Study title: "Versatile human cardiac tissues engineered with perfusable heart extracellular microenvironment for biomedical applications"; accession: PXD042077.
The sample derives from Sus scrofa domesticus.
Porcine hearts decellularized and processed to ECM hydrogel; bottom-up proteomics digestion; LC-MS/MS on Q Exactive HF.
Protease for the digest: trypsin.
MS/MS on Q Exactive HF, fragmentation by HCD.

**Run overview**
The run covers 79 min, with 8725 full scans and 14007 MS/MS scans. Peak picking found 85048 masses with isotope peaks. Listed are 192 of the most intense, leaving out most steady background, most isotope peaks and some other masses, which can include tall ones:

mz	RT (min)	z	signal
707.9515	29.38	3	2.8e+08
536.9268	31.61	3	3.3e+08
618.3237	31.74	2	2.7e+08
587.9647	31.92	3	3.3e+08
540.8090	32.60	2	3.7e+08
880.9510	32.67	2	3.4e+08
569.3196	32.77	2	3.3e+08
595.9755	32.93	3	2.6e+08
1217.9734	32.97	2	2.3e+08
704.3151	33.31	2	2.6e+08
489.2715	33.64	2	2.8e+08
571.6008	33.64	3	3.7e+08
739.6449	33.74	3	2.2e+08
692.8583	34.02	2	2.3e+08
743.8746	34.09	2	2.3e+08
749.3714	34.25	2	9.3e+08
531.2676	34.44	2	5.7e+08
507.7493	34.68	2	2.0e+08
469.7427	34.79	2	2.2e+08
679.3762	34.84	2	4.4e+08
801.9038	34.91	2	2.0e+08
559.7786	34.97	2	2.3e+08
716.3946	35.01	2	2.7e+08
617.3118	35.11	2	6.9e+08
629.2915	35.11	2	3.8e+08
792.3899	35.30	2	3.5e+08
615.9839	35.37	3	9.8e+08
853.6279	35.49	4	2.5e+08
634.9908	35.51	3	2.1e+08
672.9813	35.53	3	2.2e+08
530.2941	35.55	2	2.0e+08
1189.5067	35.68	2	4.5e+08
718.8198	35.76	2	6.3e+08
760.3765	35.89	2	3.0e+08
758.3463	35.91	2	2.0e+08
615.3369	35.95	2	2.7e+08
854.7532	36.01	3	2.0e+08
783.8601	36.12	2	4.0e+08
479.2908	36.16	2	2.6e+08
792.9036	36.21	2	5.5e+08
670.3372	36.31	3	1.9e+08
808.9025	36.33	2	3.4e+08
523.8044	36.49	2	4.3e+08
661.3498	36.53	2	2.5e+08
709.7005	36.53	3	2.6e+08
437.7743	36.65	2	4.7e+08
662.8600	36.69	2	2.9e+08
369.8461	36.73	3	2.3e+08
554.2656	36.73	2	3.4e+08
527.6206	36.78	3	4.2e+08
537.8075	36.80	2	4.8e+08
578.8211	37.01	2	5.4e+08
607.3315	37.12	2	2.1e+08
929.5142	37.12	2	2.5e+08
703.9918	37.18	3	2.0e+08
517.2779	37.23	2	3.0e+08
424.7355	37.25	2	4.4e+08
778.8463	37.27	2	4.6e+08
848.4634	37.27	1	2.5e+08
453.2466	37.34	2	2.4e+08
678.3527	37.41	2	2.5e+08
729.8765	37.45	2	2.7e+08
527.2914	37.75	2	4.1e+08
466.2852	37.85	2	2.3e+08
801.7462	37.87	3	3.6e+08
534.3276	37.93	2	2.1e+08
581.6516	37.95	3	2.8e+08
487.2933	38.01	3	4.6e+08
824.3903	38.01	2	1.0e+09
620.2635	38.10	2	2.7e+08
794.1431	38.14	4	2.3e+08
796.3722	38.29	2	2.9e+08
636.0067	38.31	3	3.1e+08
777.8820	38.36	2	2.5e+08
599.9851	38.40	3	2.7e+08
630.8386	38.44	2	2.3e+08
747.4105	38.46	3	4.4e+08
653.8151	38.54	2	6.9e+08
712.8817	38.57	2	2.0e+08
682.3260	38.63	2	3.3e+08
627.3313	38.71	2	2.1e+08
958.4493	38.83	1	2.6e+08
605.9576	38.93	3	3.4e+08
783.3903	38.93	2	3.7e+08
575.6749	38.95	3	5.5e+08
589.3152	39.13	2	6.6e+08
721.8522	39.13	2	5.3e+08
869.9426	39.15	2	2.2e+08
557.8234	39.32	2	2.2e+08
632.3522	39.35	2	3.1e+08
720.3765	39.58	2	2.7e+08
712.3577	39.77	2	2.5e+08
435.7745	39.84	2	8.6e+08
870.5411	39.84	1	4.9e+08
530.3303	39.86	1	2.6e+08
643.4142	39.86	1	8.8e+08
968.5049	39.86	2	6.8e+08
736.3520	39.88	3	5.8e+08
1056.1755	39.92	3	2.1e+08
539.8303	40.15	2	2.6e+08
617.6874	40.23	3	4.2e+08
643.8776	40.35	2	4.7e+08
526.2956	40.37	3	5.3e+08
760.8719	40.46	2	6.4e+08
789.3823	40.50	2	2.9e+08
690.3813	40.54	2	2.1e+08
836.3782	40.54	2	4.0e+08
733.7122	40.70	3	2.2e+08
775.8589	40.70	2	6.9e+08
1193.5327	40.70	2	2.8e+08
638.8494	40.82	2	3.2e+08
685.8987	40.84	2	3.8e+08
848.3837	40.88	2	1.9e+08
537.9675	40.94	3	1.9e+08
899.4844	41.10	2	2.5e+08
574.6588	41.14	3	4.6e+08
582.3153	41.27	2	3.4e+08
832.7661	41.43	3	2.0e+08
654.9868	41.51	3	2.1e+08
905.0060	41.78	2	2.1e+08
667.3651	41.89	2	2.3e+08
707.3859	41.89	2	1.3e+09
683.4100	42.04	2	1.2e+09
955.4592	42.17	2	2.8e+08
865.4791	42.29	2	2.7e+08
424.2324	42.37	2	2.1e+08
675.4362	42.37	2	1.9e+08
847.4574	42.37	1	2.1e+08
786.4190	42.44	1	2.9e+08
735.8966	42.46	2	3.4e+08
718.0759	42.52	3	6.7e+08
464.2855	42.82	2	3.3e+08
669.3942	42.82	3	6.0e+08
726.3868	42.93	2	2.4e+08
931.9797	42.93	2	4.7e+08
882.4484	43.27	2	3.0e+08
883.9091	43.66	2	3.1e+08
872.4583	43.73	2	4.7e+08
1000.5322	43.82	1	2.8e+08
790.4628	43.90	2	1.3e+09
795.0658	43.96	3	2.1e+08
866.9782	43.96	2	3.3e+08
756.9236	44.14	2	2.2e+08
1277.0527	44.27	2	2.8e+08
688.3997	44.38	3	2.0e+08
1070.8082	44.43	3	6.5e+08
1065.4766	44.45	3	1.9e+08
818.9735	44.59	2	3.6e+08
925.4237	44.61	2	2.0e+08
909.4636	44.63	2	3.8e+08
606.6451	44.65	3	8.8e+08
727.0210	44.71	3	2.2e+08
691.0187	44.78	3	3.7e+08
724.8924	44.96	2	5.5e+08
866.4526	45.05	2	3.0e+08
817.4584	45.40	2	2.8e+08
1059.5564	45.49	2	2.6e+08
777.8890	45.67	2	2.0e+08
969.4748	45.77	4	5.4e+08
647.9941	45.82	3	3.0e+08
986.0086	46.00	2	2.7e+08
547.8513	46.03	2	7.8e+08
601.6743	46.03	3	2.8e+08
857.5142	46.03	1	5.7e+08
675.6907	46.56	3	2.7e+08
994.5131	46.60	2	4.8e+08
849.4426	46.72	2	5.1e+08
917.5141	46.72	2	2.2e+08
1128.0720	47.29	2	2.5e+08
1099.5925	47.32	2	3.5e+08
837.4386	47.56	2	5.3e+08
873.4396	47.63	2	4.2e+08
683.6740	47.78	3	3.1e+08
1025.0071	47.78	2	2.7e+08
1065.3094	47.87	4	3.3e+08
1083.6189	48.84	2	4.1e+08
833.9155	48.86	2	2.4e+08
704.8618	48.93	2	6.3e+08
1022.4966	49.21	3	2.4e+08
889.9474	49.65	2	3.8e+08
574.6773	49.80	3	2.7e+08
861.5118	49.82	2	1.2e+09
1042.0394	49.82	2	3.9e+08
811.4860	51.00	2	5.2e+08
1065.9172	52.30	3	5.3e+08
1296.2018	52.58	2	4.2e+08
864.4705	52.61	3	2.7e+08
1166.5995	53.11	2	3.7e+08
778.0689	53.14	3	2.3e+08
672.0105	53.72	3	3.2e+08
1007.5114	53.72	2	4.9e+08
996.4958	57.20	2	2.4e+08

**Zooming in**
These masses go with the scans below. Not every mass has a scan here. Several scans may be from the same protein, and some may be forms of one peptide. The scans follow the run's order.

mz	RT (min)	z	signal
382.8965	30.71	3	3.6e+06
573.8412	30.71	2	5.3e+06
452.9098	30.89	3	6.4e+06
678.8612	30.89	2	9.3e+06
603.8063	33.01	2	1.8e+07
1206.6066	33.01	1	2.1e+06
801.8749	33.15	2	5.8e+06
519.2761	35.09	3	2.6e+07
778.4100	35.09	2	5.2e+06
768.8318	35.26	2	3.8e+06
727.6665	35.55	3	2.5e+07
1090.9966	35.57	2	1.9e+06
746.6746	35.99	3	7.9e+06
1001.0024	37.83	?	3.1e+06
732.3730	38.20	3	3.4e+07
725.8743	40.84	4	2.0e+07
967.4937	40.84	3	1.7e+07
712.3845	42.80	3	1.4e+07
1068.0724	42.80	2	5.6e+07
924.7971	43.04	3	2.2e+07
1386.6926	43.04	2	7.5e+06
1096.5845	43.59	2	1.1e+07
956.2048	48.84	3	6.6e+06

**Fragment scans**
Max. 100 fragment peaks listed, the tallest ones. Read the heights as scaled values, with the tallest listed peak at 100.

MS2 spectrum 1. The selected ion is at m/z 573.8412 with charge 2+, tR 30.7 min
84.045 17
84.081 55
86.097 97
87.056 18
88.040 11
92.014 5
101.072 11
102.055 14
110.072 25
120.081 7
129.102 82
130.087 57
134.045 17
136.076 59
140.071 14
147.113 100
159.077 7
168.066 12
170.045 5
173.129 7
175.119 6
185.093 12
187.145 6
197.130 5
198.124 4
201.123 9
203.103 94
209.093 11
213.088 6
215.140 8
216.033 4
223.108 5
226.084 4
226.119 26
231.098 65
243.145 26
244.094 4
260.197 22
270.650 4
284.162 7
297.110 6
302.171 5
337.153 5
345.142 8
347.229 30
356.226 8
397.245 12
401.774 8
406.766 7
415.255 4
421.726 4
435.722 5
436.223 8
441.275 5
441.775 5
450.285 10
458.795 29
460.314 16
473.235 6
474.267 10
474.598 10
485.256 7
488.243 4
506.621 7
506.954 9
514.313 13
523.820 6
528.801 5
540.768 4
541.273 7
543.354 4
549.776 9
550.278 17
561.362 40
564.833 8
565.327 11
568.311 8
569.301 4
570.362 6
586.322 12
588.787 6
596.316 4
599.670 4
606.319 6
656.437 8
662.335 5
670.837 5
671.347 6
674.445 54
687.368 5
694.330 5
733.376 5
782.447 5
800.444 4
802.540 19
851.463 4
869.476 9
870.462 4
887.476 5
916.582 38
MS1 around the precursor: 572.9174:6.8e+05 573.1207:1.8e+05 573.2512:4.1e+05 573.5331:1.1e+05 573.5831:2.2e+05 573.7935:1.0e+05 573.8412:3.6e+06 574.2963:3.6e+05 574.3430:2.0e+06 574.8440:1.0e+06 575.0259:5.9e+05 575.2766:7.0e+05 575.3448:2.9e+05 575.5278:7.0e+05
Annotation: imm(E-H2O) at 84.045, imm(K-NH3) at 84.081, imm(L/I) at 86.097, imm(N) at 87.056, imm(E) at 102.055, y1-H2O at 129.102, y1-NH3 at 130.087, y1 at 147.113, int. LS-CO at 173.129, int. LT-CO at 187.145, int. LT-H2O at 197.130, int. LS at 201.123, a2 at 203.103, b2-H2O at 213.088, int. LT at 215.140, int. EN-H2O at 226.084, b2 at 231.098, int. NK at 243.145, int. EN at 244.094, y2 at 260.197, int. TLS-H2O at 284.162, int. TLS at 302.171, b3 at 345.142, y3 at 347.229, y7^2 at 401.774, int. LTLS at 415.255, y8-NH3^2 at 450.285, y8^2 at 458.795, y4 at 460.314, b4 at 473.235, y9-H2O^2 at 514.313, y5-H2O at 543.354, y5 at 561.362, prec-H2O^2 at 564.833, prec-NH3^2 at 565.327, b5-H2O at 568.311, b5 at 586.322, y6-H2O at 656.437, y6 at 674.445, b6 at 687.368, b7-H2O at 782.447, y7 at 802.540, b8-H2O at 869.476, b8-NH3 at 870.462, b8 at 887.476, y8 at 916.582
Sequences that fit:
  TENKLTLSIK | confident
Source protein: Titin (A0A8D0P1X1)

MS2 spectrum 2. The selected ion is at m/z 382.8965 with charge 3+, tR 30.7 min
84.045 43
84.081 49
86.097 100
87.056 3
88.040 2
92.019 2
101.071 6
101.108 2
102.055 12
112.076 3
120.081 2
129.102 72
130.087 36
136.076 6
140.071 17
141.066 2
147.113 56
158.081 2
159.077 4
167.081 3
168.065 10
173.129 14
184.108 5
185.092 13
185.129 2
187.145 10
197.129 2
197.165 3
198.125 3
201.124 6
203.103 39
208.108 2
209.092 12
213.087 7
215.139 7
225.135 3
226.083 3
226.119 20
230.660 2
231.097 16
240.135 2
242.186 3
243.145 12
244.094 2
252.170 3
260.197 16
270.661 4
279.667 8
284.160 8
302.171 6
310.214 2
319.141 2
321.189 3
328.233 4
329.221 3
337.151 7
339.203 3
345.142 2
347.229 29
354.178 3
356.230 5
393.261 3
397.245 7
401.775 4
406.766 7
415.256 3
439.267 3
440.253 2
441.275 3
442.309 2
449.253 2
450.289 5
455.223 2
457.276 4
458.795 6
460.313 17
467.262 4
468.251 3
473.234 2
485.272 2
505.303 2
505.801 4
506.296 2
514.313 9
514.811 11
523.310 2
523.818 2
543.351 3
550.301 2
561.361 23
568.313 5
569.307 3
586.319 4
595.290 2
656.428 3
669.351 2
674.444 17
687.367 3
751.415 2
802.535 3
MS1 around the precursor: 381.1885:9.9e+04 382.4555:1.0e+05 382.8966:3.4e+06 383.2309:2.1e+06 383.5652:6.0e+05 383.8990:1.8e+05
Same neutral mass as scan 1, in a different charge state and at about the same time. The peaks in common include scan 1's y2, y3, y4, y5, y6, y7, y7^2 and y8^2.
Annotation: imm(E-H2O) at 84.045, imm(K-NH3) at 84.081, imm(L/I) at 86.097, imm(N) at 87.056, imm(K) at 101.108, imm(E) at 102.055, y1-H2O at 129.102, y1-NH3 at 130.087, y1 at 147.113, int. LS-CO at 173.129, int. LT-CO at 187.145, int. LT-H2O at 197.129, int. LS at 201.124, a2 at 203.103, b2-H2O at 213.087, int. LT at 215.139, int. EN-H2O at 226.083, y4^2 at 230.660, b2 at 231.097, y2-H2O at 242.186, int. NK at 243.145, int. EN at 244.094, y2 at 260.197, int. TLS-H2O at 284.160, int. TLS at 302.171, y3-H2O at 329.221, b3 at 345.142, y3 at 347.229, int. NKL at 356.230, y7-NH3^2 at 393.261, y7^2 at 401.775, int. LTLS at 415.256, b4-H2O at 455.223, int. NKLT at 457.276, y8^2 at 458.795, y4 at 460.313, b4 at 473.234, int. ENKL at 485.272, y9-H2O^2 at 514.313, y9-H2O^2 isotope at 514.811, y5-H2O at 543.351, y5 at 561.361, b5-H2O at 568.313, b5 at 586.319, y6-H2O at 656.428, b6-H2O at 669.351, y6 at 674.444, b6 at 687.367, y7 at 802.535
Sequences that fit:
  TENKLTLSIK | confident
Source protein: Titin (A0A8D0P1X1)

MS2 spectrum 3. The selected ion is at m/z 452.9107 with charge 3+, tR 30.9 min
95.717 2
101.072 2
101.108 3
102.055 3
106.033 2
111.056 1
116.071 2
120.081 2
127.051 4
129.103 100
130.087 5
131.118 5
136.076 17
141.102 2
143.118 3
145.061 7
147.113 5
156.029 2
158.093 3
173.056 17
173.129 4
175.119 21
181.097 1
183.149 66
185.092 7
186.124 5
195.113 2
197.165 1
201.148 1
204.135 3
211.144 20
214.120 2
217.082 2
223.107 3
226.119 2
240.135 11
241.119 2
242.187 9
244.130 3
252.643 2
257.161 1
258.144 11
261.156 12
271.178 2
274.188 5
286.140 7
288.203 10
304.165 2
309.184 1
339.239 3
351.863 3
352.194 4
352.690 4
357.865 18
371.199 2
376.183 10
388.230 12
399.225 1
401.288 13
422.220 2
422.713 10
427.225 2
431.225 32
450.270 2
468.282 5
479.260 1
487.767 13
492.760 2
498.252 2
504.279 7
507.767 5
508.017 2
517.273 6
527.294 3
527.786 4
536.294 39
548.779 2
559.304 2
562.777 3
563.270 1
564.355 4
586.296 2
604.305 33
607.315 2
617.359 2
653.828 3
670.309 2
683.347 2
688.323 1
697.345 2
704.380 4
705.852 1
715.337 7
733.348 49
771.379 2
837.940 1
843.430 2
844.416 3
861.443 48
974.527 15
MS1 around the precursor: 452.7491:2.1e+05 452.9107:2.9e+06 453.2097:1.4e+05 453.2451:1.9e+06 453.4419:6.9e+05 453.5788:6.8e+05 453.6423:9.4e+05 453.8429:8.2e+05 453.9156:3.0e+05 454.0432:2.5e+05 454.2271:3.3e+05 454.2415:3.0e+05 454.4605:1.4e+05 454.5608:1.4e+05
Annotation: imm(K) at 101.108, imm(E) at 102.055, a2 at 145.061, y1-NH3 at 158.093, b2 at 173.056, y1 at 175.119, int. LP-CO at 183.149, int. NV-CO at 186.124, int. LP at 211.144, int. NV at 214.120, int. ES at 217.082, int. LK at 242.187, y2-NH3 at 257.161, a3 at 258.144, y2 at 274.188, b3 at 286.140, int. PLK at 339.239, y9^3 at 357.865, y3 at 388.230, y7-H2O^2 at 422.220, y7-NH3^2 at 422.713, y7^2 at 431.225, int. PLKE at 468.282, y8^2 at 487.767, y4 at 517.273, y9^2 at 536.294, y5-H2O at 586.296, y5 at 604.305, y6-H2O at 715.337, y6 at 733.348, y7-H2O at 843.430, y7-NH3 at 844.416, y7 at 861.443, y8 at 974.527
Sequences that fit:
  DGLPLKESENVR | confident
Source protein: Titin (A0A8D0P1X1)

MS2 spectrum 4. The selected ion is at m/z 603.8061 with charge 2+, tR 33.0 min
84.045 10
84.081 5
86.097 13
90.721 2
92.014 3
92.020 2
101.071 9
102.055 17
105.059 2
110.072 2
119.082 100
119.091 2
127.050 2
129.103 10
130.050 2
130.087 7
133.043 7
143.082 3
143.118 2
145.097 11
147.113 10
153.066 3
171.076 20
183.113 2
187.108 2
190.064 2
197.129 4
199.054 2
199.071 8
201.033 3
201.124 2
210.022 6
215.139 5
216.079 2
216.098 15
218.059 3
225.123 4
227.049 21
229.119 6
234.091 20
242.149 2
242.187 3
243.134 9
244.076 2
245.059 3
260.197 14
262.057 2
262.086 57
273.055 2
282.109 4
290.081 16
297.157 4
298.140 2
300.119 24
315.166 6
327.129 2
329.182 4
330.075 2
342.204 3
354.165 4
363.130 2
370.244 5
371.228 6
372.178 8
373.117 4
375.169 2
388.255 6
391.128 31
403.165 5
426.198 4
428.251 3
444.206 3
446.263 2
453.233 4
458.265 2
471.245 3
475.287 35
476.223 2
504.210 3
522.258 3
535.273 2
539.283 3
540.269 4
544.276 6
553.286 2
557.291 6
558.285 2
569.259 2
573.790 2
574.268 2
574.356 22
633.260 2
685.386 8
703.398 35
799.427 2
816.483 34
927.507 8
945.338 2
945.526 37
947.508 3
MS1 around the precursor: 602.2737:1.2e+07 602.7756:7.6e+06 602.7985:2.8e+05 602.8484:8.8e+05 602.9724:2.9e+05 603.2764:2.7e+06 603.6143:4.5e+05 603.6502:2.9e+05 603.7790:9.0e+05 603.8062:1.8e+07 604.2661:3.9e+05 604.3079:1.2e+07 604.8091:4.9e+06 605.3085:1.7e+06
Annotation: imm(E-H2O) at 84.045, imm(K-NH3) at 84.081, imm(L/I) at 86.097, imm(Q) at 101.071, imm(E) at 102.055, y1-H2O at 129.103, y1-NH3 at 130.087, imm(C(cam)) at 133.043, y1 at 147.113, int. VS at 187.108, int. EV-CO at 201.124, int. EI-CO at 215.139, int. SQ at 216.098, int. EI-H2O at 225.123, int. EV at 229.119, a2 at 234.091, int. QL at 242.149, y2-H2O at 242.187, int. EI at 243.134, b2-H2O at 244.076, y2 at 260.197, b2 at 262.086, int. C(cam)E at 290.081, int. VSQ-H2O at 297.157, int. VSQ at 315.166, int. SQL at 329.182, int. IEV at 342.204, int. EIE-H2O at 354.165, a3 at 363.130, y3-H2O at 370.244, y3-NH3 at 371.228, int. EIE at 372.178, b3-H2O at 373.117, y3 at 388.255, b3 at 391.128, int. C(cam)EI at 403.165, int. VSQL at 428.251, int. EVSQ at 444.206, y4-NH3 at 458.265, int. EIEV at 471.245, y4 at 475.287, b4 at 504.210, y9-H2O^2 at 544.276, y9^2 at 553.286, y5 at 574.356, b5 at 633.260, y6-H2O at 685.386, y6 at 703.398, y7 at 816.483, y8-H2O at 927.507, y8 at 945.526
Sequences that fit:
  TC(cam)EIEVSQLK | confident
Source protein: Titin (A0A8D0P1X1)

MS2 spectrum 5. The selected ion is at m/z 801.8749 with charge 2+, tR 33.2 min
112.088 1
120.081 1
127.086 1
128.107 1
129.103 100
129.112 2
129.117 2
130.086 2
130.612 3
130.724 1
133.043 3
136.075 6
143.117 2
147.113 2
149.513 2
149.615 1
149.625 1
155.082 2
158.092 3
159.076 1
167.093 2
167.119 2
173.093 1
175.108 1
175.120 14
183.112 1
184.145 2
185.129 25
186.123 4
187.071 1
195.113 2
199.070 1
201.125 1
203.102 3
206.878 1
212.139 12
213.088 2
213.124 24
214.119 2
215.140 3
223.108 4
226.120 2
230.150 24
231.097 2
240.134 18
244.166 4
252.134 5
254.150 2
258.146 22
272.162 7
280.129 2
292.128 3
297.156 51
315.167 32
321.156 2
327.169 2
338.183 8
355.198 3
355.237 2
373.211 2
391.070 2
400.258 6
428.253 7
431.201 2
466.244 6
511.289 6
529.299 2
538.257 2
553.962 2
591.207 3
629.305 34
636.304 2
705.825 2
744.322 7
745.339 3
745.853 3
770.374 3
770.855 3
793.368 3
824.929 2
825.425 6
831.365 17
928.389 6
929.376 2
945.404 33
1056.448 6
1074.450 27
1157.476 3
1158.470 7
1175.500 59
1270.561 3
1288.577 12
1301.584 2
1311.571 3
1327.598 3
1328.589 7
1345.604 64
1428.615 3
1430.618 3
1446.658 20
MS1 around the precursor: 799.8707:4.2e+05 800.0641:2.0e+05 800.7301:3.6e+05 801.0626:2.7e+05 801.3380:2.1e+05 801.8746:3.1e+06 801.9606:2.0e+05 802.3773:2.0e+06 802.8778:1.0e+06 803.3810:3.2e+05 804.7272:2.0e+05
Annotation: imm(R-NH3) at 112.088, a1 at 129.103, imm(Y) at 136.075, y1-NH3 at 158.092, int. TG at 159.076, y1 at 175.120, int. TE-CO at 203.102, int. TE-H2O at 213.088, int. LT at 215.140, a2 at 230.150, int. TE at 231.097, b2-H2O at 240.134, int. TGL-H2O at 254.150, b2 at 258.146, int. TGL at 272.162, int. YQ at 292.128, b3-H2O at 297.156, b3 at 315.167, y2-NH3 at 321.156, y2 at 338.183, int. TGLT at 373.211, a4 at 400.258, b4 at 428.253, y3 at 466.244, b5-H2O at 511.289, b5 at 529.299, y4 at 629.305, prec-NH3^2 at 793.368, y6 at 831.365, y7-NH3 at 928.389, y7 at 945.404, y8-H2O at 1056.448, y8 at 1074.450, y9-NH3 at 1158.470, y9 at 1175.500, y10-H2O at 1270.561, y10 at 1288.577, y11-H2O at 1327.598, y11-NH3 at 1328.589, y11 at 1345.604, y12 at 1446.658
Sequences that fit:
  (cam)-VTGLTENSDYQYR | leaning
Source protein: Titin (A0A8D0P1X1), if the peptide is right

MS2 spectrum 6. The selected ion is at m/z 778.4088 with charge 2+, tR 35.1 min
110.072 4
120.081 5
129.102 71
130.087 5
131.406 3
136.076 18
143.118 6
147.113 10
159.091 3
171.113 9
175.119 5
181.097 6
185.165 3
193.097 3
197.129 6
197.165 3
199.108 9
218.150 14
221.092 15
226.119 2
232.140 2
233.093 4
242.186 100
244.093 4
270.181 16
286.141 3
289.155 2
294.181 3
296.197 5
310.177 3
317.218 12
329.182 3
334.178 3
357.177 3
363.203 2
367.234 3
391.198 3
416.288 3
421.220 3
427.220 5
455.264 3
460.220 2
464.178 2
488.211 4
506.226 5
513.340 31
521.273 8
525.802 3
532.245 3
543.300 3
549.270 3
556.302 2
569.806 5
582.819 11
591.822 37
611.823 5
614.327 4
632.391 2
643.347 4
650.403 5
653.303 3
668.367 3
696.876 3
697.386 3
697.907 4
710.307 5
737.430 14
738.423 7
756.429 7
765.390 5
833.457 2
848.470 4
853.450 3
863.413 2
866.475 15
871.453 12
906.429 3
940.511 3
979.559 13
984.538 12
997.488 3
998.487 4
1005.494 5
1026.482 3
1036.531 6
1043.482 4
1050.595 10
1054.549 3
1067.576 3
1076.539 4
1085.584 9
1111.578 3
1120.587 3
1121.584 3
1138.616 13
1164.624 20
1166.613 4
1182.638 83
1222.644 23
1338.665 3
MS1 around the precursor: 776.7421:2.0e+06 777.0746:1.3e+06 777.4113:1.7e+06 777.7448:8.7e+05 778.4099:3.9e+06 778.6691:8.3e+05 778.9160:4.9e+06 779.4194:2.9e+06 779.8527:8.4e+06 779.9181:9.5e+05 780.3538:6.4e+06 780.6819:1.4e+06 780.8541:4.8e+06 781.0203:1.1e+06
Annotation: imm(H) at 110.072, y1-H2O at 129.102, y1-NH3 at 130.087, imm(Y) at 136.076, y1 at 147.113, a2 at 193.097, y2 at 218.150, b2 at 221.092, int. GDA at 244.093, int. VVA at 270.181, int. IGD at 286.141, int. PVV at 296.197, y3 at 317.218, b3 at 334.178, int. IGDA at 357.177, a4 at 363.203, int. PVVA at 367.234, b4 at 391.198, y4 at 416.288, int. SHPV at 421.220, b5-H2O at 488.211, b5 at 506.226, y5 at 513.340, y10^2 at 525.802, y12^2 at 611.823, y6 at 650.403, y13^2 at 668.367, y14^2 at 696.876, y7 at 737.430, y8-H2O at 848.470, y8 at 866.475, b9 at 906.429, y9 at 979.559, b10 at 1043.482, y10 at 1050.595, y12 at 1222.644, b13 at 1338.665
Sequences that fit:
  YGIGDALESHPVVAK | confident
Source protein: Titin (A0A8D0P1X1)

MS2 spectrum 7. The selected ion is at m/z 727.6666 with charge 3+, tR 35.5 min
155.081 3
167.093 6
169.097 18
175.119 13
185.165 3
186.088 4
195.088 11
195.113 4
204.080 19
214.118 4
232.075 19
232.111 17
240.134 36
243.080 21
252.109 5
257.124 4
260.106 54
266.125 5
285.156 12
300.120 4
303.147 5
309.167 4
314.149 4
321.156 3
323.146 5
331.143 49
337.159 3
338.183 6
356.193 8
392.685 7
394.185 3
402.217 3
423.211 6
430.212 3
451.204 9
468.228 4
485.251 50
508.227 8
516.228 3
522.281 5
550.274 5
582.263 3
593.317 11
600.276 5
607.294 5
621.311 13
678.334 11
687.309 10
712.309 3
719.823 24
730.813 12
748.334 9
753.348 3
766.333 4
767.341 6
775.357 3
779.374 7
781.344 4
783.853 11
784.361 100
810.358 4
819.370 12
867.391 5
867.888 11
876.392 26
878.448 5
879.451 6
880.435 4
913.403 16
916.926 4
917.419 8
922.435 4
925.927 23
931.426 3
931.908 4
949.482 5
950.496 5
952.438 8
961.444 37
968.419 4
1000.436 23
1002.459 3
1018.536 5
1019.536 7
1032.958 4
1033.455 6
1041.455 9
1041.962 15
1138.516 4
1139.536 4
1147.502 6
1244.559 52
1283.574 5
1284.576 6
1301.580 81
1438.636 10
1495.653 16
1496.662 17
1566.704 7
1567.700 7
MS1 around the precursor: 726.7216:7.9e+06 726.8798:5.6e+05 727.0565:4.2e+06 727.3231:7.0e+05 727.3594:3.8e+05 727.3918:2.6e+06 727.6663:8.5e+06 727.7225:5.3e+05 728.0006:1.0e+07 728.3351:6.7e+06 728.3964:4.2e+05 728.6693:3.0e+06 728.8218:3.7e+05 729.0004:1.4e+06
Annotation: int. GP at 155.081, int. GH-CO at 167.093, y1 at 175.119, int. NA at 186.088, int. GH at 195.088, int. C(cam)A-CO at 204.080, int. VN at 214.118, int. C(cam)A at 232.075, a2 at 232.111, int. GHG at 252.109, int. NAA at 257.124, b2 at 260.106, int. AGH at 266.125, int. AVN at 285.156, int. PSD at 300.120, a3 at 303.147, y2-NH3 at 321.156, int. AGHG at 323.146, b3 at 331.143, int. AAGH at 337.159, y2 at 338.183, int. AVNA at 356.193, y6^2 at 392.685, a4 at 402.217, b4 at 430.212, y3-NH3 at 468.228, y3 at 485.251, y4-H2O at 582.263, y4 at 600.276, y5 at 687.309, y12^2 at 719.823, y13^2 at 748.334, y6-NH3 at 767.341, y14^2 at 783.853, y6 at 784.361, y15-H2O^2 at 810.358, y15^2 at 819.370, y16-H2O^2 at 867.391, y16-H2O^2 isotope at 867.888, y16^2 at 876.392, y7 at 913.403, y17-H2O^2 at 916.926, y17-NH3^2 at 917.419, y17^2 at 925.927, y18-H2O^2 at 952.438, y18^2 at 961.444, y8 at 1000.436, y19^2 at 1041.455, y19^2 isotope at 1041.962, y9 at 1147.502, y10 at 1244.559, y11-H2O at 1283.574, y11-H2O isotope at 1284.576, y11 at 1301.580, y12 at 1438.636, y13 at 1495.653, y13 isotope at 1496.662, y14 at 1566.704, y14 isotope at 1567.700
Sequences that fit:
  VC(cam)AVNAAGHGPFSEPSDFYR | confident
Source protein: Titin (A0A8D0P1X1)
Likely co-fragmented peptide: VLDRPGPPEGPLAVSEVTSEK, 3+, precursor 726.39. Ions: y7 at 779.374, y8 at 878.448, y9 at 949.482, b10 at 1018.536

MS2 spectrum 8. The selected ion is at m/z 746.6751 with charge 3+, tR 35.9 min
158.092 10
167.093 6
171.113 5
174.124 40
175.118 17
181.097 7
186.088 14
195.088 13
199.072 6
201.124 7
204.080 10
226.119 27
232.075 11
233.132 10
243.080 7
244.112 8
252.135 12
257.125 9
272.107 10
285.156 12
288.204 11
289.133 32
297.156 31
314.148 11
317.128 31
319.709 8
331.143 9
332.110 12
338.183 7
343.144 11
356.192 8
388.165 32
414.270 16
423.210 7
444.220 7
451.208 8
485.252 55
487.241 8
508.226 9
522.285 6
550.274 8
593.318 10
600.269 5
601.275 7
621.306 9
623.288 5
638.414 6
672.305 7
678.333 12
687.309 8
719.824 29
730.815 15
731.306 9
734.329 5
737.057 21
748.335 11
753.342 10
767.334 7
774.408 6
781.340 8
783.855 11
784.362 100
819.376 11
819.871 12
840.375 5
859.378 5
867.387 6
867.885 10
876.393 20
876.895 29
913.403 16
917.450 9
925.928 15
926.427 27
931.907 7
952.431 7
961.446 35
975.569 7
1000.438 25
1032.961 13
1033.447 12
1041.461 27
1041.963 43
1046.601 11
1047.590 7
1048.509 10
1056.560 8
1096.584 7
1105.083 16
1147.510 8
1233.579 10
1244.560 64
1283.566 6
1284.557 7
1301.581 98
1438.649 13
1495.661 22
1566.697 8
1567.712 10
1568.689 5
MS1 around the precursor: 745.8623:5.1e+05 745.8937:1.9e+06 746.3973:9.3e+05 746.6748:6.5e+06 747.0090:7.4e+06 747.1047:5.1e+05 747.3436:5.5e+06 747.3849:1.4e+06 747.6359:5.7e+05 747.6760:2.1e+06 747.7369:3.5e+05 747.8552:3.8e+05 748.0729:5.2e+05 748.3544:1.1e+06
Relative to scan 7, this peptide measures about 57.03 Da heavier. The peaks in common include that scan's y13^2, y14, y14^2, y15^2, y16^2, y17^2, y18^2 and y19^2. Moved by the same mass: scan 7's b2 to 317.128, b3 to 388.165.
Annotation: y1-NH3 at 158.092, int. GH-CO at 167.093, int. AV at 171.113, y1 at 175.118, int. NA at 186.088, int. GH at 195.088, int. C(cam)A-CO at 204.080, int. C(cam)A at 232.075, int. NAA at 257.125, int. AVN at 285.156, a2 at 289.133, int. NAAG at 314.148, b2 at 317.128, int. C(cam)AV at 331.143, y2 at 338.183, int. AVNA at 356.192, b3 at 388.165, y3 at 485.252, b5 at 601.275, y5 at 687.309, y12^2 at 719.824, y13^2 at 748.335, y6-NH3 at 767.334, y14^2 at 783.855, y6 at 784.362, y15^2 at 819.376, b16^2 at 819.871, y16-H2O^2 at 867.387, y16-NH3^2 at 867.885, y16^2 at 876.393, y16^2 isotope at 876.895, y7 at 913.403, y17^2 at 925.928, y17^2 isotope at 926.427, y18^2 at 961.446, y8 at 1000.438, y19^2 at 1041.461, y19^2 isotope at 1041.963, y9 at 1147.510, y10 at 1244.560, y11-H2O at 1283.566, y11-NH3 at 1284.557, y11 at 1301.581, y12 at 1438.649, y13 at 1495.661, y14 at 1566.697, y14 isotope at 1567.712
Sequences that fit:
  (cam)-VC(cam)AVNAAGHGPFSEPSDFYR | leaning
Source protein: Titin (A0A8D0P1X1), if the peptide is right

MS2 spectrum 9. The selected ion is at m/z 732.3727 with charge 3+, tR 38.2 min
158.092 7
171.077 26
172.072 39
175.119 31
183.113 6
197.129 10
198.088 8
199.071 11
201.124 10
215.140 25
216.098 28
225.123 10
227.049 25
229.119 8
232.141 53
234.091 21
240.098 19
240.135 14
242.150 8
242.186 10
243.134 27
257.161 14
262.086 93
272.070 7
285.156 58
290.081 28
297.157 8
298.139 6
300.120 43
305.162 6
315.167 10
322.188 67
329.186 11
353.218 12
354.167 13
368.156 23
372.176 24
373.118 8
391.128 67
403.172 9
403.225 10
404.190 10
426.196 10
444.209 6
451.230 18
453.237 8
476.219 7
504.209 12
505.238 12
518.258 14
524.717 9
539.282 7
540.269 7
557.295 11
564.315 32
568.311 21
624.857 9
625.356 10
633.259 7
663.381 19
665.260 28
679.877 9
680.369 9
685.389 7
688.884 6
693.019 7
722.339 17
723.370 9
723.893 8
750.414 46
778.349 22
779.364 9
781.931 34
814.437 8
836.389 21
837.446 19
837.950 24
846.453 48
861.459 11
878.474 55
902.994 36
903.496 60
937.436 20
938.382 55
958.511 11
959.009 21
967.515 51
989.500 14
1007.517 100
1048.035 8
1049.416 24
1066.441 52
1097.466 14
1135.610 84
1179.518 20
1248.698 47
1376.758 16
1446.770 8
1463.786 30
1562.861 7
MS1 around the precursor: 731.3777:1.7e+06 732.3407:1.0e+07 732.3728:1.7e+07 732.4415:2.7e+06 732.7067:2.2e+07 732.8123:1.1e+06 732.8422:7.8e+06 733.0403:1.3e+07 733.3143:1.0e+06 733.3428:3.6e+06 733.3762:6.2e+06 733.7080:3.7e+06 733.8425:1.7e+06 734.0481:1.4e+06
Compared with scan 4, this peptide measures about 988.50 Da heavier. The peaks in common include that scan's b2, b3, b4 and b5. Moved by the same mass: that scan's y1 to 1135.610 (y9 here), y2 to 1248.698 (y10 here), y3 to 1376.758 (y11 here), y4 to 1463.786 (y12 here), y5 to 1562.861 (y13 here).
Annotation: y1-NH3 at 158.092, y1 at 175.119, int. SQ-H2O at 198.088, int. EV-CO at 201.124, int. EI-CO at 215.140, int. SQ at 216.098, int. EI-H2O at 225.123, int. EV at 229.119, a2 at 234.091, int. QL at 242.150, int. LK at 242.186, int. EI at 243.134, b2 at 262.086, int. C(cam)E-H2O at 272.070, int. C(cam)E at 290.081, int. VSQ-H2O at 297.157, y2-NH3 at 305.162, int. VSQ at 315.167, y2 at 322.188, int. EIE-H2O at 354.167, int. EIE at 372.176, b3-H2O at 373.118, b3 at 391.128, int. EVSQ at 444.209, y3 at 451.230, a4 at 476.219, b4 at 504.209, y4 at 564.315, y9^2 at 568.311, y10^2 at 624.857, y10^2 isotope at 625.356, b5 at 633.259, y5 at 663.381, y11-H2O^2 at 679.877, y11-NH3^2 at 680.369, y11^2 at 688.884, y6 at 750.414, y13^2 at 781.931, y14-H2O^2 at 837.446, y14-H2O^2 isotope at 837.950, y14^2 at 846.453, y7 at 878.474, y15^2 at 902.994, y15^2 isotope at 903.496, y16-H2O^2 at 958.511, y16-NH3^2 at 959.009, y16^2 at 967.515, y8-H2O at 989.500, y8 at 1007.517, y9 at 1135.610, y10 at 1248.698, y11 at 1376.758, y12-NH3 at 1446.770, y12 at 1463.786, y13 at 1562.861
Sequences that fit:
  TC(cam)EIEVSQLKEQSVLEFR | confident
Source protein: Titin (A0A8D0P1X1)

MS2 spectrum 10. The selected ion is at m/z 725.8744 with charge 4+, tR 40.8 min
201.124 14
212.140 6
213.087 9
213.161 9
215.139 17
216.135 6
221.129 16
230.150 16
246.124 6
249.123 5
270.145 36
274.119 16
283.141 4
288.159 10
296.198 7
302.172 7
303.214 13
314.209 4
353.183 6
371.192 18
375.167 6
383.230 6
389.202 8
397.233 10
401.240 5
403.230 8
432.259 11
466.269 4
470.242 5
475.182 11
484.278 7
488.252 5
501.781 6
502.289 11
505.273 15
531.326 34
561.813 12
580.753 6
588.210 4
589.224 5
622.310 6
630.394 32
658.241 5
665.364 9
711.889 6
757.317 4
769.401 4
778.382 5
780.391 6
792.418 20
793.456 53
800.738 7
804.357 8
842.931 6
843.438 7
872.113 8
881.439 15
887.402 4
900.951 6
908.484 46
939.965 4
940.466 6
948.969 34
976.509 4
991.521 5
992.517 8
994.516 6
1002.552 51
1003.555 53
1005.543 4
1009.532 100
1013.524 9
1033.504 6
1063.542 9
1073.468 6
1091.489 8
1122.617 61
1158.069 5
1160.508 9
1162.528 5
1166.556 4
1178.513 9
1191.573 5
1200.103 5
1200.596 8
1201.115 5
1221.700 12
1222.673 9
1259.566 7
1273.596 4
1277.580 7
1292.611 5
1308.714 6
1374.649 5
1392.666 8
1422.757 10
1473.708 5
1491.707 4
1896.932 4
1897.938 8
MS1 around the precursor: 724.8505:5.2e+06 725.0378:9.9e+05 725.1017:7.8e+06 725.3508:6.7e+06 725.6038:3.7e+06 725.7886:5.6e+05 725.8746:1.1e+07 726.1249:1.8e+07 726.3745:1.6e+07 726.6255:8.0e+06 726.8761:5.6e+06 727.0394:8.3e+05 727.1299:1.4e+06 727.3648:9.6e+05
Annotation: int. VT at 201.124, int. TK-H2O at 212.140, int. PD at 213.087, int. VI at 213.161, int. TL at 215.139, int. TK at 230.150, int. SW-CO at 246.124, b3-H2O at 270.145, int. SW at 274.119, b3 at 288.159, int. VTL-H2O at 296.198, int. TLS at 302.172, y2 at 303.214, int. VTL at 314.209, b4-H2O at 371.192, int. SWT at 375.167, b4 at 389.202, y6^2 at 397.233, int. SVTL at 401.240, y3 at 432.259, int. PDFD at 475.182, b5-H2O at 484.278, int. TLSW at 488.252, b5 at 502.289, y8^2 at 505.273, y4 at 531.326, y9^2 at 561.813, int. PDFDGG at 589.224, y5 at 630.394, y13^2 at 711.889, y14^2 at 769.401, y6 at 793.456, y15^2 at 842.931, y15^2 isotope at 843.438, y7 at 908.484, y17-H2O^2 at 939.965, y17-NH3^2 at 940.466, y17^2 at 948.969, y8-H2O at 991.521, y8-NH3 at 992.517, y8 at 1009.532, y19^2 at 1063.542, y9 at 1122.617, y21-NH3^2 at 1191.573, y21^2 at 1200.103, y21^2 isotope at 1200.596, y10 at 1221.700, y11 at 1308.714, y13 at 1422.757, y17 at 1896.932, y17 isotope at 1897.938
Sequences that fit:
  TSVTLSWTKPDFDGGSVITDYVVERK | confident
Source protein: Titin (A0A8D0P1X1)

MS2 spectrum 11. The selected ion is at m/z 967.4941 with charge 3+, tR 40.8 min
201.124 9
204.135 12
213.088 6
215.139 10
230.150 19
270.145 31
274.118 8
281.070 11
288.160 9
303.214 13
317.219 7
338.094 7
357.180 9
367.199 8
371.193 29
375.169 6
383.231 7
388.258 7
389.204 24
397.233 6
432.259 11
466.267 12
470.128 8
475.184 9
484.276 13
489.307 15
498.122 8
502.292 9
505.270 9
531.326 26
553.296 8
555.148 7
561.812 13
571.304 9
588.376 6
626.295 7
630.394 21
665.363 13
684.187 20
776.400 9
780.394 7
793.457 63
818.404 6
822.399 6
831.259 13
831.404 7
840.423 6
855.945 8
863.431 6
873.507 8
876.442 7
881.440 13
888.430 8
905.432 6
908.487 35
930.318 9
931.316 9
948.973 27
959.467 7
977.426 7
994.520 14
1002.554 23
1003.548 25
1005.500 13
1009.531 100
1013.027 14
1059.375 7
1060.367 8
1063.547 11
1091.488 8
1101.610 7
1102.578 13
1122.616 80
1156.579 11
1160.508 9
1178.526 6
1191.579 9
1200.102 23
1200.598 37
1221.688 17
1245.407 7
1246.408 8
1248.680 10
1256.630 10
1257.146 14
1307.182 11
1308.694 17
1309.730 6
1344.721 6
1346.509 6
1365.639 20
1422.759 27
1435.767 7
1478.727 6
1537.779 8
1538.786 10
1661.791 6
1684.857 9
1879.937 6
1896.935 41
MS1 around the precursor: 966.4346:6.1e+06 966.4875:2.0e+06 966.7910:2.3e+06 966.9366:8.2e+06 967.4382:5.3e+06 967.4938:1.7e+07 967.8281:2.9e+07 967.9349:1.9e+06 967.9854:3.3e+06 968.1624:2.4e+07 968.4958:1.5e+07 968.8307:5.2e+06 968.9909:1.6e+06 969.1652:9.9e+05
The same neutral mass as scan 10, at another charge and at about the same time. The peaks in common include scan 10's y9, y9^2, y10, y13, y17, y17^2, y19^2 and y21^2.
Annotation: int. VT at 201.124, int. PD at 213.088, int. TL at 215.139, int. TK at 230.150, b3-H2O at 270.145, int. SW at 274.118, b3 at 288.160, y2 at 303.214, b4-H2O at 371.193, int. SWT at 375.169, b4 at 389.204, y6^2 at 397.233, y3 at 432.259, int. PDFD at 475.184, b5-H2O at 484.276, b5 at 502.292, y8^2 at 505.270, y4 at 531.326, y9-NH3^2 at 553.296, y9^2 at 561.812, b6-H2O at 571.304, y5 at 630.394, y6 at 793.457, b16-H2O^2 at 831.404, b8 at 876.442, y7 at 908.487, y17^2 at 948.973, y8 at 1009.531, y18^2 at 1013.027, y19^2 at 1063.547, y9 at 1122.616, y20^2 at 1156.579, y21-NH3^2 at 1191.579, y21^2 at 1200.102, y21^2 isotope at 1200.598, y10 at 1221.688, y22^2 at 1256.630, y13 at 1422.759, b13 at 1478.727, y14 at 1537.779, y14 isotope at 1538.786, b16-H2O at 1661.791, y15 at 1684.857, y17 at 1896.935
Sequences that fit:
  TSVTLSWTKPDFDGGSVITDYVVERK | confident
Source protein: Titin (A0A8D0P1X1)

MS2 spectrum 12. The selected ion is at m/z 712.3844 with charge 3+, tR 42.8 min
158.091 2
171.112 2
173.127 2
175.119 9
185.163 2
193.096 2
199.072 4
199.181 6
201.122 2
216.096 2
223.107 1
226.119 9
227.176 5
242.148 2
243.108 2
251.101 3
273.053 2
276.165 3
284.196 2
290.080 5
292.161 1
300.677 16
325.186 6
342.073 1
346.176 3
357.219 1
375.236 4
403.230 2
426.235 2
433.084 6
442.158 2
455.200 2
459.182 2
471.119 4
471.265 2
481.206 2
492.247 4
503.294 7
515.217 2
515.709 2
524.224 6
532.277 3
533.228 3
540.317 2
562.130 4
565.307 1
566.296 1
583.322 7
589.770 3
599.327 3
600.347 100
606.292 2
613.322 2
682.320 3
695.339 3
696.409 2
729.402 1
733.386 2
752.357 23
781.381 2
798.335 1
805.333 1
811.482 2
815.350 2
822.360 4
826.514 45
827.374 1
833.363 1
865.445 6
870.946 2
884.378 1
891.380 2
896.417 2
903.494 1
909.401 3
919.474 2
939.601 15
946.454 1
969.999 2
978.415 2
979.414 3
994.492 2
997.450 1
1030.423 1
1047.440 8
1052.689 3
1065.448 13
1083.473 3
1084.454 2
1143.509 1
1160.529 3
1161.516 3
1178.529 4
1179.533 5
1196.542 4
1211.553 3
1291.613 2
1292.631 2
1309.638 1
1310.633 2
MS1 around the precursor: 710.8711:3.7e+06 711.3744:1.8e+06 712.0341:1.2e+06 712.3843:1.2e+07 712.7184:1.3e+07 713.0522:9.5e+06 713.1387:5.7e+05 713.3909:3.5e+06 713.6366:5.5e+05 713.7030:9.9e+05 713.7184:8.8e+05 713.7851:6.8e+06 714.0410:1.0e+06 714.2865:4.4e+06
Annotation: y1-NH3 at 158.091, int. SI-CO at 173.127, y1 at 175.119, int. LL-CO at 199.181, int. SI at 201.122, int. NT at 216.096, a2 at 223.107, int. PQ at 226.119, int. LL at 227.176, int. IQ at 242.148, int. QN at 243.108, b2 at 251.101, y2 at 276.165, y5-NH3^2 at 292.161, y5^2 at 300.677, int. PQV at 325.186, b3-H2O at 346.176, y6^2 at 357.219, y3 at 375.236, int. PQVT at 426.235, int. QNTD at 459.182, b4 at 492.247, y4 at 503.294, y5-NH3 at 583.322, y5 at 600.347, b5 at 606.292, y6-NH3 at 696.409, b7-NH3 at 805.333, b7 at 822.360, y7 at 826.514, b8-H2O at 891.380, b8 at 909.401, y8 at 939.601, b9-H2O at 978.415, b9-NH3 at 979.414, y9 at 1052.689, b10-H2O at 1065.448, b10 at 1083.473, b11-H2O at 1178.529, b11-NH3 at 1179.533, b11 at 1196.542, b12-H2O at 1291.613, b12 at 1309.638, b12 isotope at 1310.633
Sequences that fit:
  YSIQNTDSSSLLIIPQVTR | confident
Source protein: Titin (A0A8D0P1X1)

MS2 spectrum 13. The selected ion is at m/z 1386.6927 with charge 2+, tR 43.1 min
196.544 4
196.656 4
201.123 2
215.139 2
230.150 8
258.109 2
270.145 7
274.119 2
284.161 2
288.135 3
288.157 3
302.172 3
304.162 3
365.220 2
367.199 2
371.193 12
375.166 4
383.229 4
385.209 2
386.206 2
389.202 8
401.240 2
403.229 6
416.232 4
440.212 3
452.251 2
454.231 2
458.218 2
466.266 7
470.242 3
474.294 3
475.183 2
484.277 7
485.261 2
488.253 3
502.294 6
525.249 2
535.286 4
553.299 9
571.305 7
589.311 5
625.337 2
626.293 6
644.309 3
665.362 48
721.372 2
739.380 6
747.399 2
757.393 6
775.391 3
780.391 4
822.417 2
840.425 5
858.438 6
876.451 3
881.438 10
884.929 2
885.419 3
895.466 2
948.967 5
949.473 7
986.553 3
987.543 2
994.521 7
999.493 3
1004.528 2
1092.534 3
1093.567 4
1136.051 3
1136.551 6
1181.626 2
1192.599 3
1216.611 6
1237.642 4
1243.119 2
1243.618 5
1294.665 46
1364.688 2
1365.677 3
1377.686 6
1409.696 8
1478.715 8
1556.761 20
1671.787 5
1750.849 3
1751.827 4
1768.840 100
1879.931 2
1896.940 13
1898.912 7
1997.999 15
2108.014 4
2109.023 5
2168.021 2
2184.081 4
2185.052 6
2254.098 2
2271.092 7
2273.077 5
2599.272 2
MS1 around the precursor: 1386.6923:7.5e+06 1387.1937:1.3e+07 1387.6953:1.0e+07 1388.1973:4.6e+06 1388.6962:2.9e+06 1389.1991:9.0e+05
Compared with scan 11, this peptide measures about 128.09 Da lighter. Recurring here: scan 11's b3, b4, b5, b8 and b13. Moved by the same mass: that scan's y3 to 304.162 (y2 here), y4 to 403.229 (y3 here), y6 to 665.362 (y5 here), y7 to 780.391 (y6 here), y8 to 881.438 (y7 here).
Annotation: int. VT at 201.123, int. TL at 215.139, int. TK at 230.150, b3-H2O at 270.145, int. SW at 274.119, int. TLS-H2O at 284.161, int. WT at 288.135, b3 at 288.157, int. TLS at 302.172, y2 at 304.162, b4-H2O at 371.193, int. SWT at 375.166, y3-NH3 at 386.206, b4 at 389.202, int. SVTL at 401.240, y3 at 403.229, int. WTK at 416.232, a5 at 474.294, int. PDFD at 475.183, b5-H2O at 484.277, int. TLSW at 488.253, b5 at 502.294, b6-H2O at 571.305, b6 at 589.311, y5 at 665.362, a7 at 747.399, b7-H2O at 757.393, b7 at 775.391, y6 at 780.391, b8-H2O at 858.438, b8 at 876.451, y7 at 881.438, y16^2 at 884.929, y17^2 at 948.967, y17^2 isotope at 949.473, y8 at 994.521, y18^2 at 999.493, b9 at 1004.528, y19^2 at 1092.534, b21^2 at 1136.051, b21^2 isotope at 1136.551, y21^2 at 1192.599, b11 at 1216.611, y11 at 1237.642, y22^2 at 1243.119, y22^2 isotope at 1243.618, y12 at 1294.665, prec-H2O^2 at 1377.686, y13 at 1409.696, b13 at 1478.715, y14 at 1556.761, y15 at 1671.787, y16-H2O at 1750.849, y16-NH3 at 1751.827, y16 at 1768.840, y17-NH3 at 1879.931, y17 at 1896.940, y18 at 1997.999, b20 at 2108.014, b20 isotope at 2109.023, y19 at 2184.081, b21 at 2271.092
Sequences that fit:
  TSVTLSWTKPDFDGGSVITDYVVER | confident
Source protein: Titin (A0A8D0P1X1)

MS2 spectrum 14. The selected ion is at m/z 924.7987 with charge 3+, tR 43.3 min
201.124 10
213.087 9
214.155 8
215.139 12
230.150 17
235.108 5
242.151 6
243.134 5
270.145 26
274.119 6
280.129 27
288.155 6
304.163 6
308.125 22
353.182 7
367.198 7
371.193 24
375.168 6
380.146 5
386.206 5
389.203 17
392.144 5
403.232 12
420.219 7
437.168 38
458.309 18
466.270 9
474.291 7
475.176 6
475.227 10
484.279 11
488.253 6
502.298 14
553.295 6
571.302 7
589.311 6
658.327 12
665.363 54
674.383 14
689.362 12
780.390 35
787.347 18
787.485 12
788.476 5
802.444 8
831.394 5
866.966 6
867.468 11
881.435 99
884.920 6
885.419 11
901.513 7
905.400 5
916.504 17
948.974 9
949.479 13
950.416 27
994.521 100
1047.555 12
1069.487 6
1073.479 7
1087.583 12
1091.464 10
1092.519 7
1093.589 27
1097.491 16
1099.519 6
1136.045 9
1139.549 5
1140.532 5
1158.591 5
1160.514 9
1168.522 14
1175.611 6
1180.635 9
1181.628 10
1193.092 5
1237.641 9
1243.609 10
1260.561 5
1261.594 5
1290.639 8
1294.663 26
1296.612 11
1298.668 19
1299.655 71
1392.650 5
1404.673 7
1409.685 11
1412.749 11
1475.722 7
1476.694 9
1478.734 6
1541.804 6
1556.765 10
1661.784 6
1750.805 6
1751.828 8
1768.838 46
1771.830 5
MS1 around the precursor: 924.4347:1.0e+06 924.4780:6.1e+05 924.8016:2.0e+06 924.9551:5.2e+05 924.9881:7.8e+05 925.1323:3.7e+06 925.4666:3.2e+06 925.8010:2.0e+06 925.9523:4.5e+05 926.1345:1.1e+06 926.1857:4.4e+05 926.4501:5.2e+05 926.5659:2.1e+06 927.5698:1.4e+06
The same neutral mass as scan 13, at another charge and at about the same time. Shared peaks include that scan's y8, y11, y12, y13, y14, y16, y16^2 and y17^2.
Annotation: int. VT at 201.124, int. PD at 213.087, int. TL at 215.139, int. TK at 230.150, b3-H2O at 270.145, int. SW at 274.119, b3 at 288.155, y2 at 304.163, b4-H2O at 371.193, int. SWT at 375.168, int. TDY at 380.146, y3-NH3 at 386.206, b4 at 389.203, y3 at 403.232, b5-H2O at 484.279, int. TLSW at 488.253, y4 at 502.298, b6-H2O at 571.302, b6 at 589.311, y5 at 665.363, y6 at 780.390, b16-H2O^2 at 831.394, y7 at 881.435, y16^2 at 884.920, y16^2 isotope at 885.419, y17^2 at 948.974, y17^2 isotope at 949.479, y8 at 994.521, y9 at 1093.589, b21^2 at 1136.045, y10 at 1180.635, y11 at 1237.641, b24-H2O^2 at 1290.639, y12 at 1294.663, y13-NH3 at 1392.650, y13 at 1409.685, b13 at 1478.734, y14 at 1556.765, b16-H2O at 1661.784, y16-NH3 at 1751.828, y16 at 1768.838
Sequences that fit:
  TSVTLSWTKPDFDGGSVITDYVVER | confident
Source protein: Titin (A0A8D0P1X1)

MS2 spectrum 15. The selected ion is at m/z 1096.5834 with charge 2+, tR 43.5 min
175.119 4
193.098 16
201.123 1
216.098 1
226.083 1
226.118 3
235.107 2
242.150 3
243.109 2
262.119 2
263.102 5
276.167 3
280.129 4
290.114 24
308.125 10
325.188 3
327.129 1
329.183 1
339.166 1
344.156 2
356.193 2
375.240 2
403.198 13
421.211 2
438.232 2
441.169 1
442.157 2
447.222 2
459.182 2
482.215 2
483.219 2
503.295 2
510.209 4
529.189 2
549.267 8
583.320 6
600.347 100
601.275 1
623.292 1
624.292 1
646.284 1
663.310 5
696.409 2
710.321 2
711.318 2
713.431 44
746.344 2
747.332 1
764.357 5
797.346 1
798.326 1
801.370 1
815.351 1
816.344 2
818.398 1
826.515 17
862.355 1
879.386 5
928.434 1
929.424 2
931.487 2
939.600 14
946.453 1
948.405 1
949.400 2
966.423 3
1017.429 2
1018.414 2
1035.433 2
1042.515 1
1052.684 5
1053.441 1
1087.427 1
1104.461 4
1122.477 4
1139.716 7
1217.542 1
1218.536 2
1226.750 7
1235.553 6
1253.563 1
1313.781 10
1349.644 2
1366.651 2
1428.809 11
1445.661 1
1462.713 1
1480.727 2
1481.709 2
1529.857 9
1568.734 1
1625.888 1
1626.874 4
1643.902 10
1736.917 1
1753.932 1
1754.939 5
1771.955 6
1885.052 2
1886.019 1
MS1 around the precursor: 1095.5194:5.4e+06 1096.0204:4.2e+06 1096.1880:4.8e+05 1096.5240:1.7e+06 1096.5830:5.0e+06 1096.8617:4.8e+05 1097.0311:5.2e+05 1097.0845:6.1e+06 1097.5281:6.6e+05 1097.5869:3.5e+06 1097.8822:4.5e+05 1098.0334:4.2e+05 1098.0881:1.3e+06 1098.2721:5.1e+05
Annotation: y1 at 175.119, a1 at 193.098, int. SI at 201.123, int. NT at 216.098, int. PQ at 226.118, int. IQ at 242.150, int. QN at 243.109, y2 at 276.167, a2 at 280.129, b2-H2O at 290.114, b2 at 308.125, int. PQV at 325.188, int. SIQ at 329.183, int. QNT at 344.156, int. IQN at 356.193, b3-H2O at 403.198, b3 at 421.211, int. QNTD at 459.182, y4 at 503.295, b4 at 549.267, y5-NH3 at 583.320, y5 at 600.347, b5-NH3 at 646.284, b5 at 663.310, y6-NH3 at 696.409, y6 at 713.431, b6-H2O at 746.344, b6-NH3 at 747.332, b6 at 764.357, y7 at 826.515, b7-NH3 at 862.355, b7 at 879.386, y8 at 939.600, b8-H2O at 948.405, b8-NH3 at 949.400, b8 at 966.423, b9-H2O at 1035.433, y9 at 1052.684, b9 at 1053.441, b10-H2O at 1122.477, y10 at 1139.716, y11 at 1226.750, b11-H2O at 1235.553, b11 at 1253.563, y12 at 1313.781, b12 at 1366.651, y13 at 1428.809, b13-NH3 at 1462.713, y14 at 1529.857, y15-H2O at 1625.888, y15-NH3 at 1626.874, y15 at 1643.902, y16-H2O at 1753.932, y16-NH3 at 1754.939, y16 at 1771.955, y17 at 1885.052
Sequences that fit:
  (cam)-YSIQNTDSSSLLIIPQVTR | tentative
Source protein: Titin (A0A8D0P1X1), if the peptide is right

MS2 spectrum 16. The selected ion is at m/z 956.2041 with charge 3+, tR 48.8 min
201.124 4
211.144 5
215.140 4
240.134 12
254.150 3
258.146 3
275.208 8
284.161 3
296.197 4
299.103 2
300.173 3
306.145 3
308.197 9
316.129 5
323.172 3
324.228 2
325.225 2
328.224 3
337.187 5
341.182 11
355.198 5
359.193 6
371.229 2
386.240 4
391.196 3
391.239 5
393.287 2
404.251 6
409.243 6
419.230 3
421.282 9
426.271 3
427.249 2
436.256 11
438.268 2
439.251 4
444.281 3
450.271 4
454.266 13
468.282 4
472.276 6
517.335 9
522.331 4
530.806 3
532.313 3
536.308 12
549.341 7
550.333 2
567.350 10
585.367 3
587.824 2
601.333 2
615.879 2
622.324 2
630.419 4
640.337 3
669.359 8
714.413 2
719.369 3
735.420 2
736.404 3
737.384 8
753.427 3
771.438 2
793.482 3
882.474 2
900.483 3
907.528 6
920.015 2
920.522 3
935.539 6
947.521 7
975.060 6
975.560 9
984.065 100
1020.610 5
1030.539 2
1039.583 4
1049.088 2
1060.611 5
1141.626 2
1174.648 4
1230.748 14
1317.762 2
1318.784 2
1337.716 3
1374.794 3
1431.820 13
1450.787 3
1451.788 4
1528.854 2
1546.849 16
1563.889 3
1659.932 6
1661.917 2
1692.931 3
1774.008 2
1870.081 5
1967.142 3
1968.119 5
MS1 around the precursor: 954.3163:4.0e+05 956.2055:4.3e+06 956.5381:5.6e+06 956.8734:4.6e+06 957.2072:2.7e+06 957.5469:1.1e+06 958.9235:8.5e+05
Annotation: int. TV at 201.124, int. PL at 211.144, int. TL at 215.140, b3-H2O at 240.134, b3 at 258.146, y2 at 275.208, int. LW at 300.173, int. PPL at 308.197, int. WE at 316.129, int. PLI at 324.228, int. TLL at 328.224, b4-H2O at 341.182, int. GSPI at 355.198, b4 at 359.193, int. IEK at 371.229, y3-H2O at 386.240, int. INY at 391.196, y3 at 404.251, int. PPLI at 421.282, a5 at 444.281, y7^2 at 454.266, b5 at 472.276, y4 at 517.335, int. PPLID at 536.308, y9^2 at 567.350, b6 at 585.367, int. PIINY at 601.333, y10^2 at 615.879, y5 at 630.419, b7-H2O at 753.427, b7 at 771.438, y6 at 793.482, b8-H2O at 882.474, b8 at 900.483, y7 at 907.528, y17^2 at 935.539, y18-H2O^2 at 975.060, y18-NH3^2 at 975.560, y18^2 at 984.065, y8 at 1020.610, y19-H2O^2 at 1039.583, y20^2 at 1141.626, y10 at 1230.748, y12 at 1374.794, y13 at 1431.820, y14 at 1546.849, y15 at 1659.932, y17 at 1870.081
Sequences that fit:
  GTVTLLWEPPLIDGGSPIINYIIEKK | confident
Source protein: Titin (A0A8D0P1X1)

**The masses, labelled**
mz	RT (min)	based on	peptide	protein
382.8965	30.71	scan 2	TENKLTLSIK	Titin (A0A8D0P1X1)
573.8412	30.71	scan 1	TENKLTLSIK	Titin (A0A8D0P1X1)
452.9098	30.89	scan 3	DGLPLKESENVR	Titin (A0A8D0P1X1)
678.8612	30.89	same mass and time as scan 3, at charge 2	DGLPLKESENVR	Titin (A0A8D0P1X1)
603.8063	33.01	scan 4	TC(cam)EIEVSQLK	Titin (A0A8D0P1X1)
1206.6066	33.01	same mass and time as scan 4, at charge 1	TC(cam)EIEVSQLK	Titin (A0A8D0P1X1)
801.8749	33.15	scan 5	(cam)-VTGLTENSDYQYR (uncertain)	Titin (A0A8D0P1X1), if the peptide is right
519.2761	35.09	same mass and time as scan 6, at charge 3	YGIGDALESHPVVAK	Titin (A0A8D0P1X1)
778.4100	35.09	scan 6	YGIGDALESHPVVAK	Titin (A0A8D0P1X1)
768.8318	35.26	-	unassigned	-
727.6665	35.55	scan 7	VC(cam)AVNAAGHGPFSEPSDFYR	Titin (A0A8D0P1X1)
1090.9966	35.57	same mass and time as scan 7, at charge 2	VC(cam)AVNAAGHGPFSEPSDFYR	Titin (A0A8D0P1X1)
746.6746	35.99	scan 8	(cam)-VC(cam)AVNAAGHGPFSEPSDFYR (uncertain)	Titin (A0A8D0P1X1), if the peptide is right
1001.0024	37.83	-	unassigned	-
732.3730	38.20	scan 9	TC(cam)EIEVSQLKEQSVLEFR	Titin (A0A8D0P1X1)
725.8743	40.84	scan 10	TSVTLSWTKPDFDGGSVITDYVVERK	Titin (A0A8D0P1X1)
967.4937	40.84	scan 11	TSVTLSWTKPDFDGGSVITDYVVERK	Titin (A0A8D0P1X1)
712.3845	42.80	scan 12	YSIQNTDSSSLLIIPQVTR	Titin (A0A8D0P1X1)
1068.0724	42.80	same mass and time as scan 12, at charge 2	YSIQNTDSSSLLIIPQVTR	Titin (A0A8D0P1X1)
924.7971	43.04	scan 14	TSVTLSWTKPDFDGGSVITDYVVER	Titin (A0A8D0P1X1)
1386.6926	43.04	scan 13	TSVTLSWTKPDFDGGSVITDYVVER	Titin (A0A8D0P1X1)
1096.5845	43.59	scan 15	(cam)-YSIQNTDSSSLLIIPQVTR (only a guess)	Titin (A0A8D0P1X1), if the peptide is right
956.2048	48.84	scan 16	GTVTLLWEPPLIDGGSPIINYIIEKK	Titin (A0A8D0P1X1)

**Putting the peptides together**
- Scans 1, 2, 3, 4, 6, 7, 9, 10, 11, 12, 13, 14 and 16: 10 peptides of Titin (A0A8D0P1X1). These scans cover residues 20654-20668, 20748-20767, 20926-20944, 20988-21013, 21085-21110, 21125-21142, 21208-21219 and 21223-21232 of its 27034 residues. Scans 5, 8 and 15 may belong here too.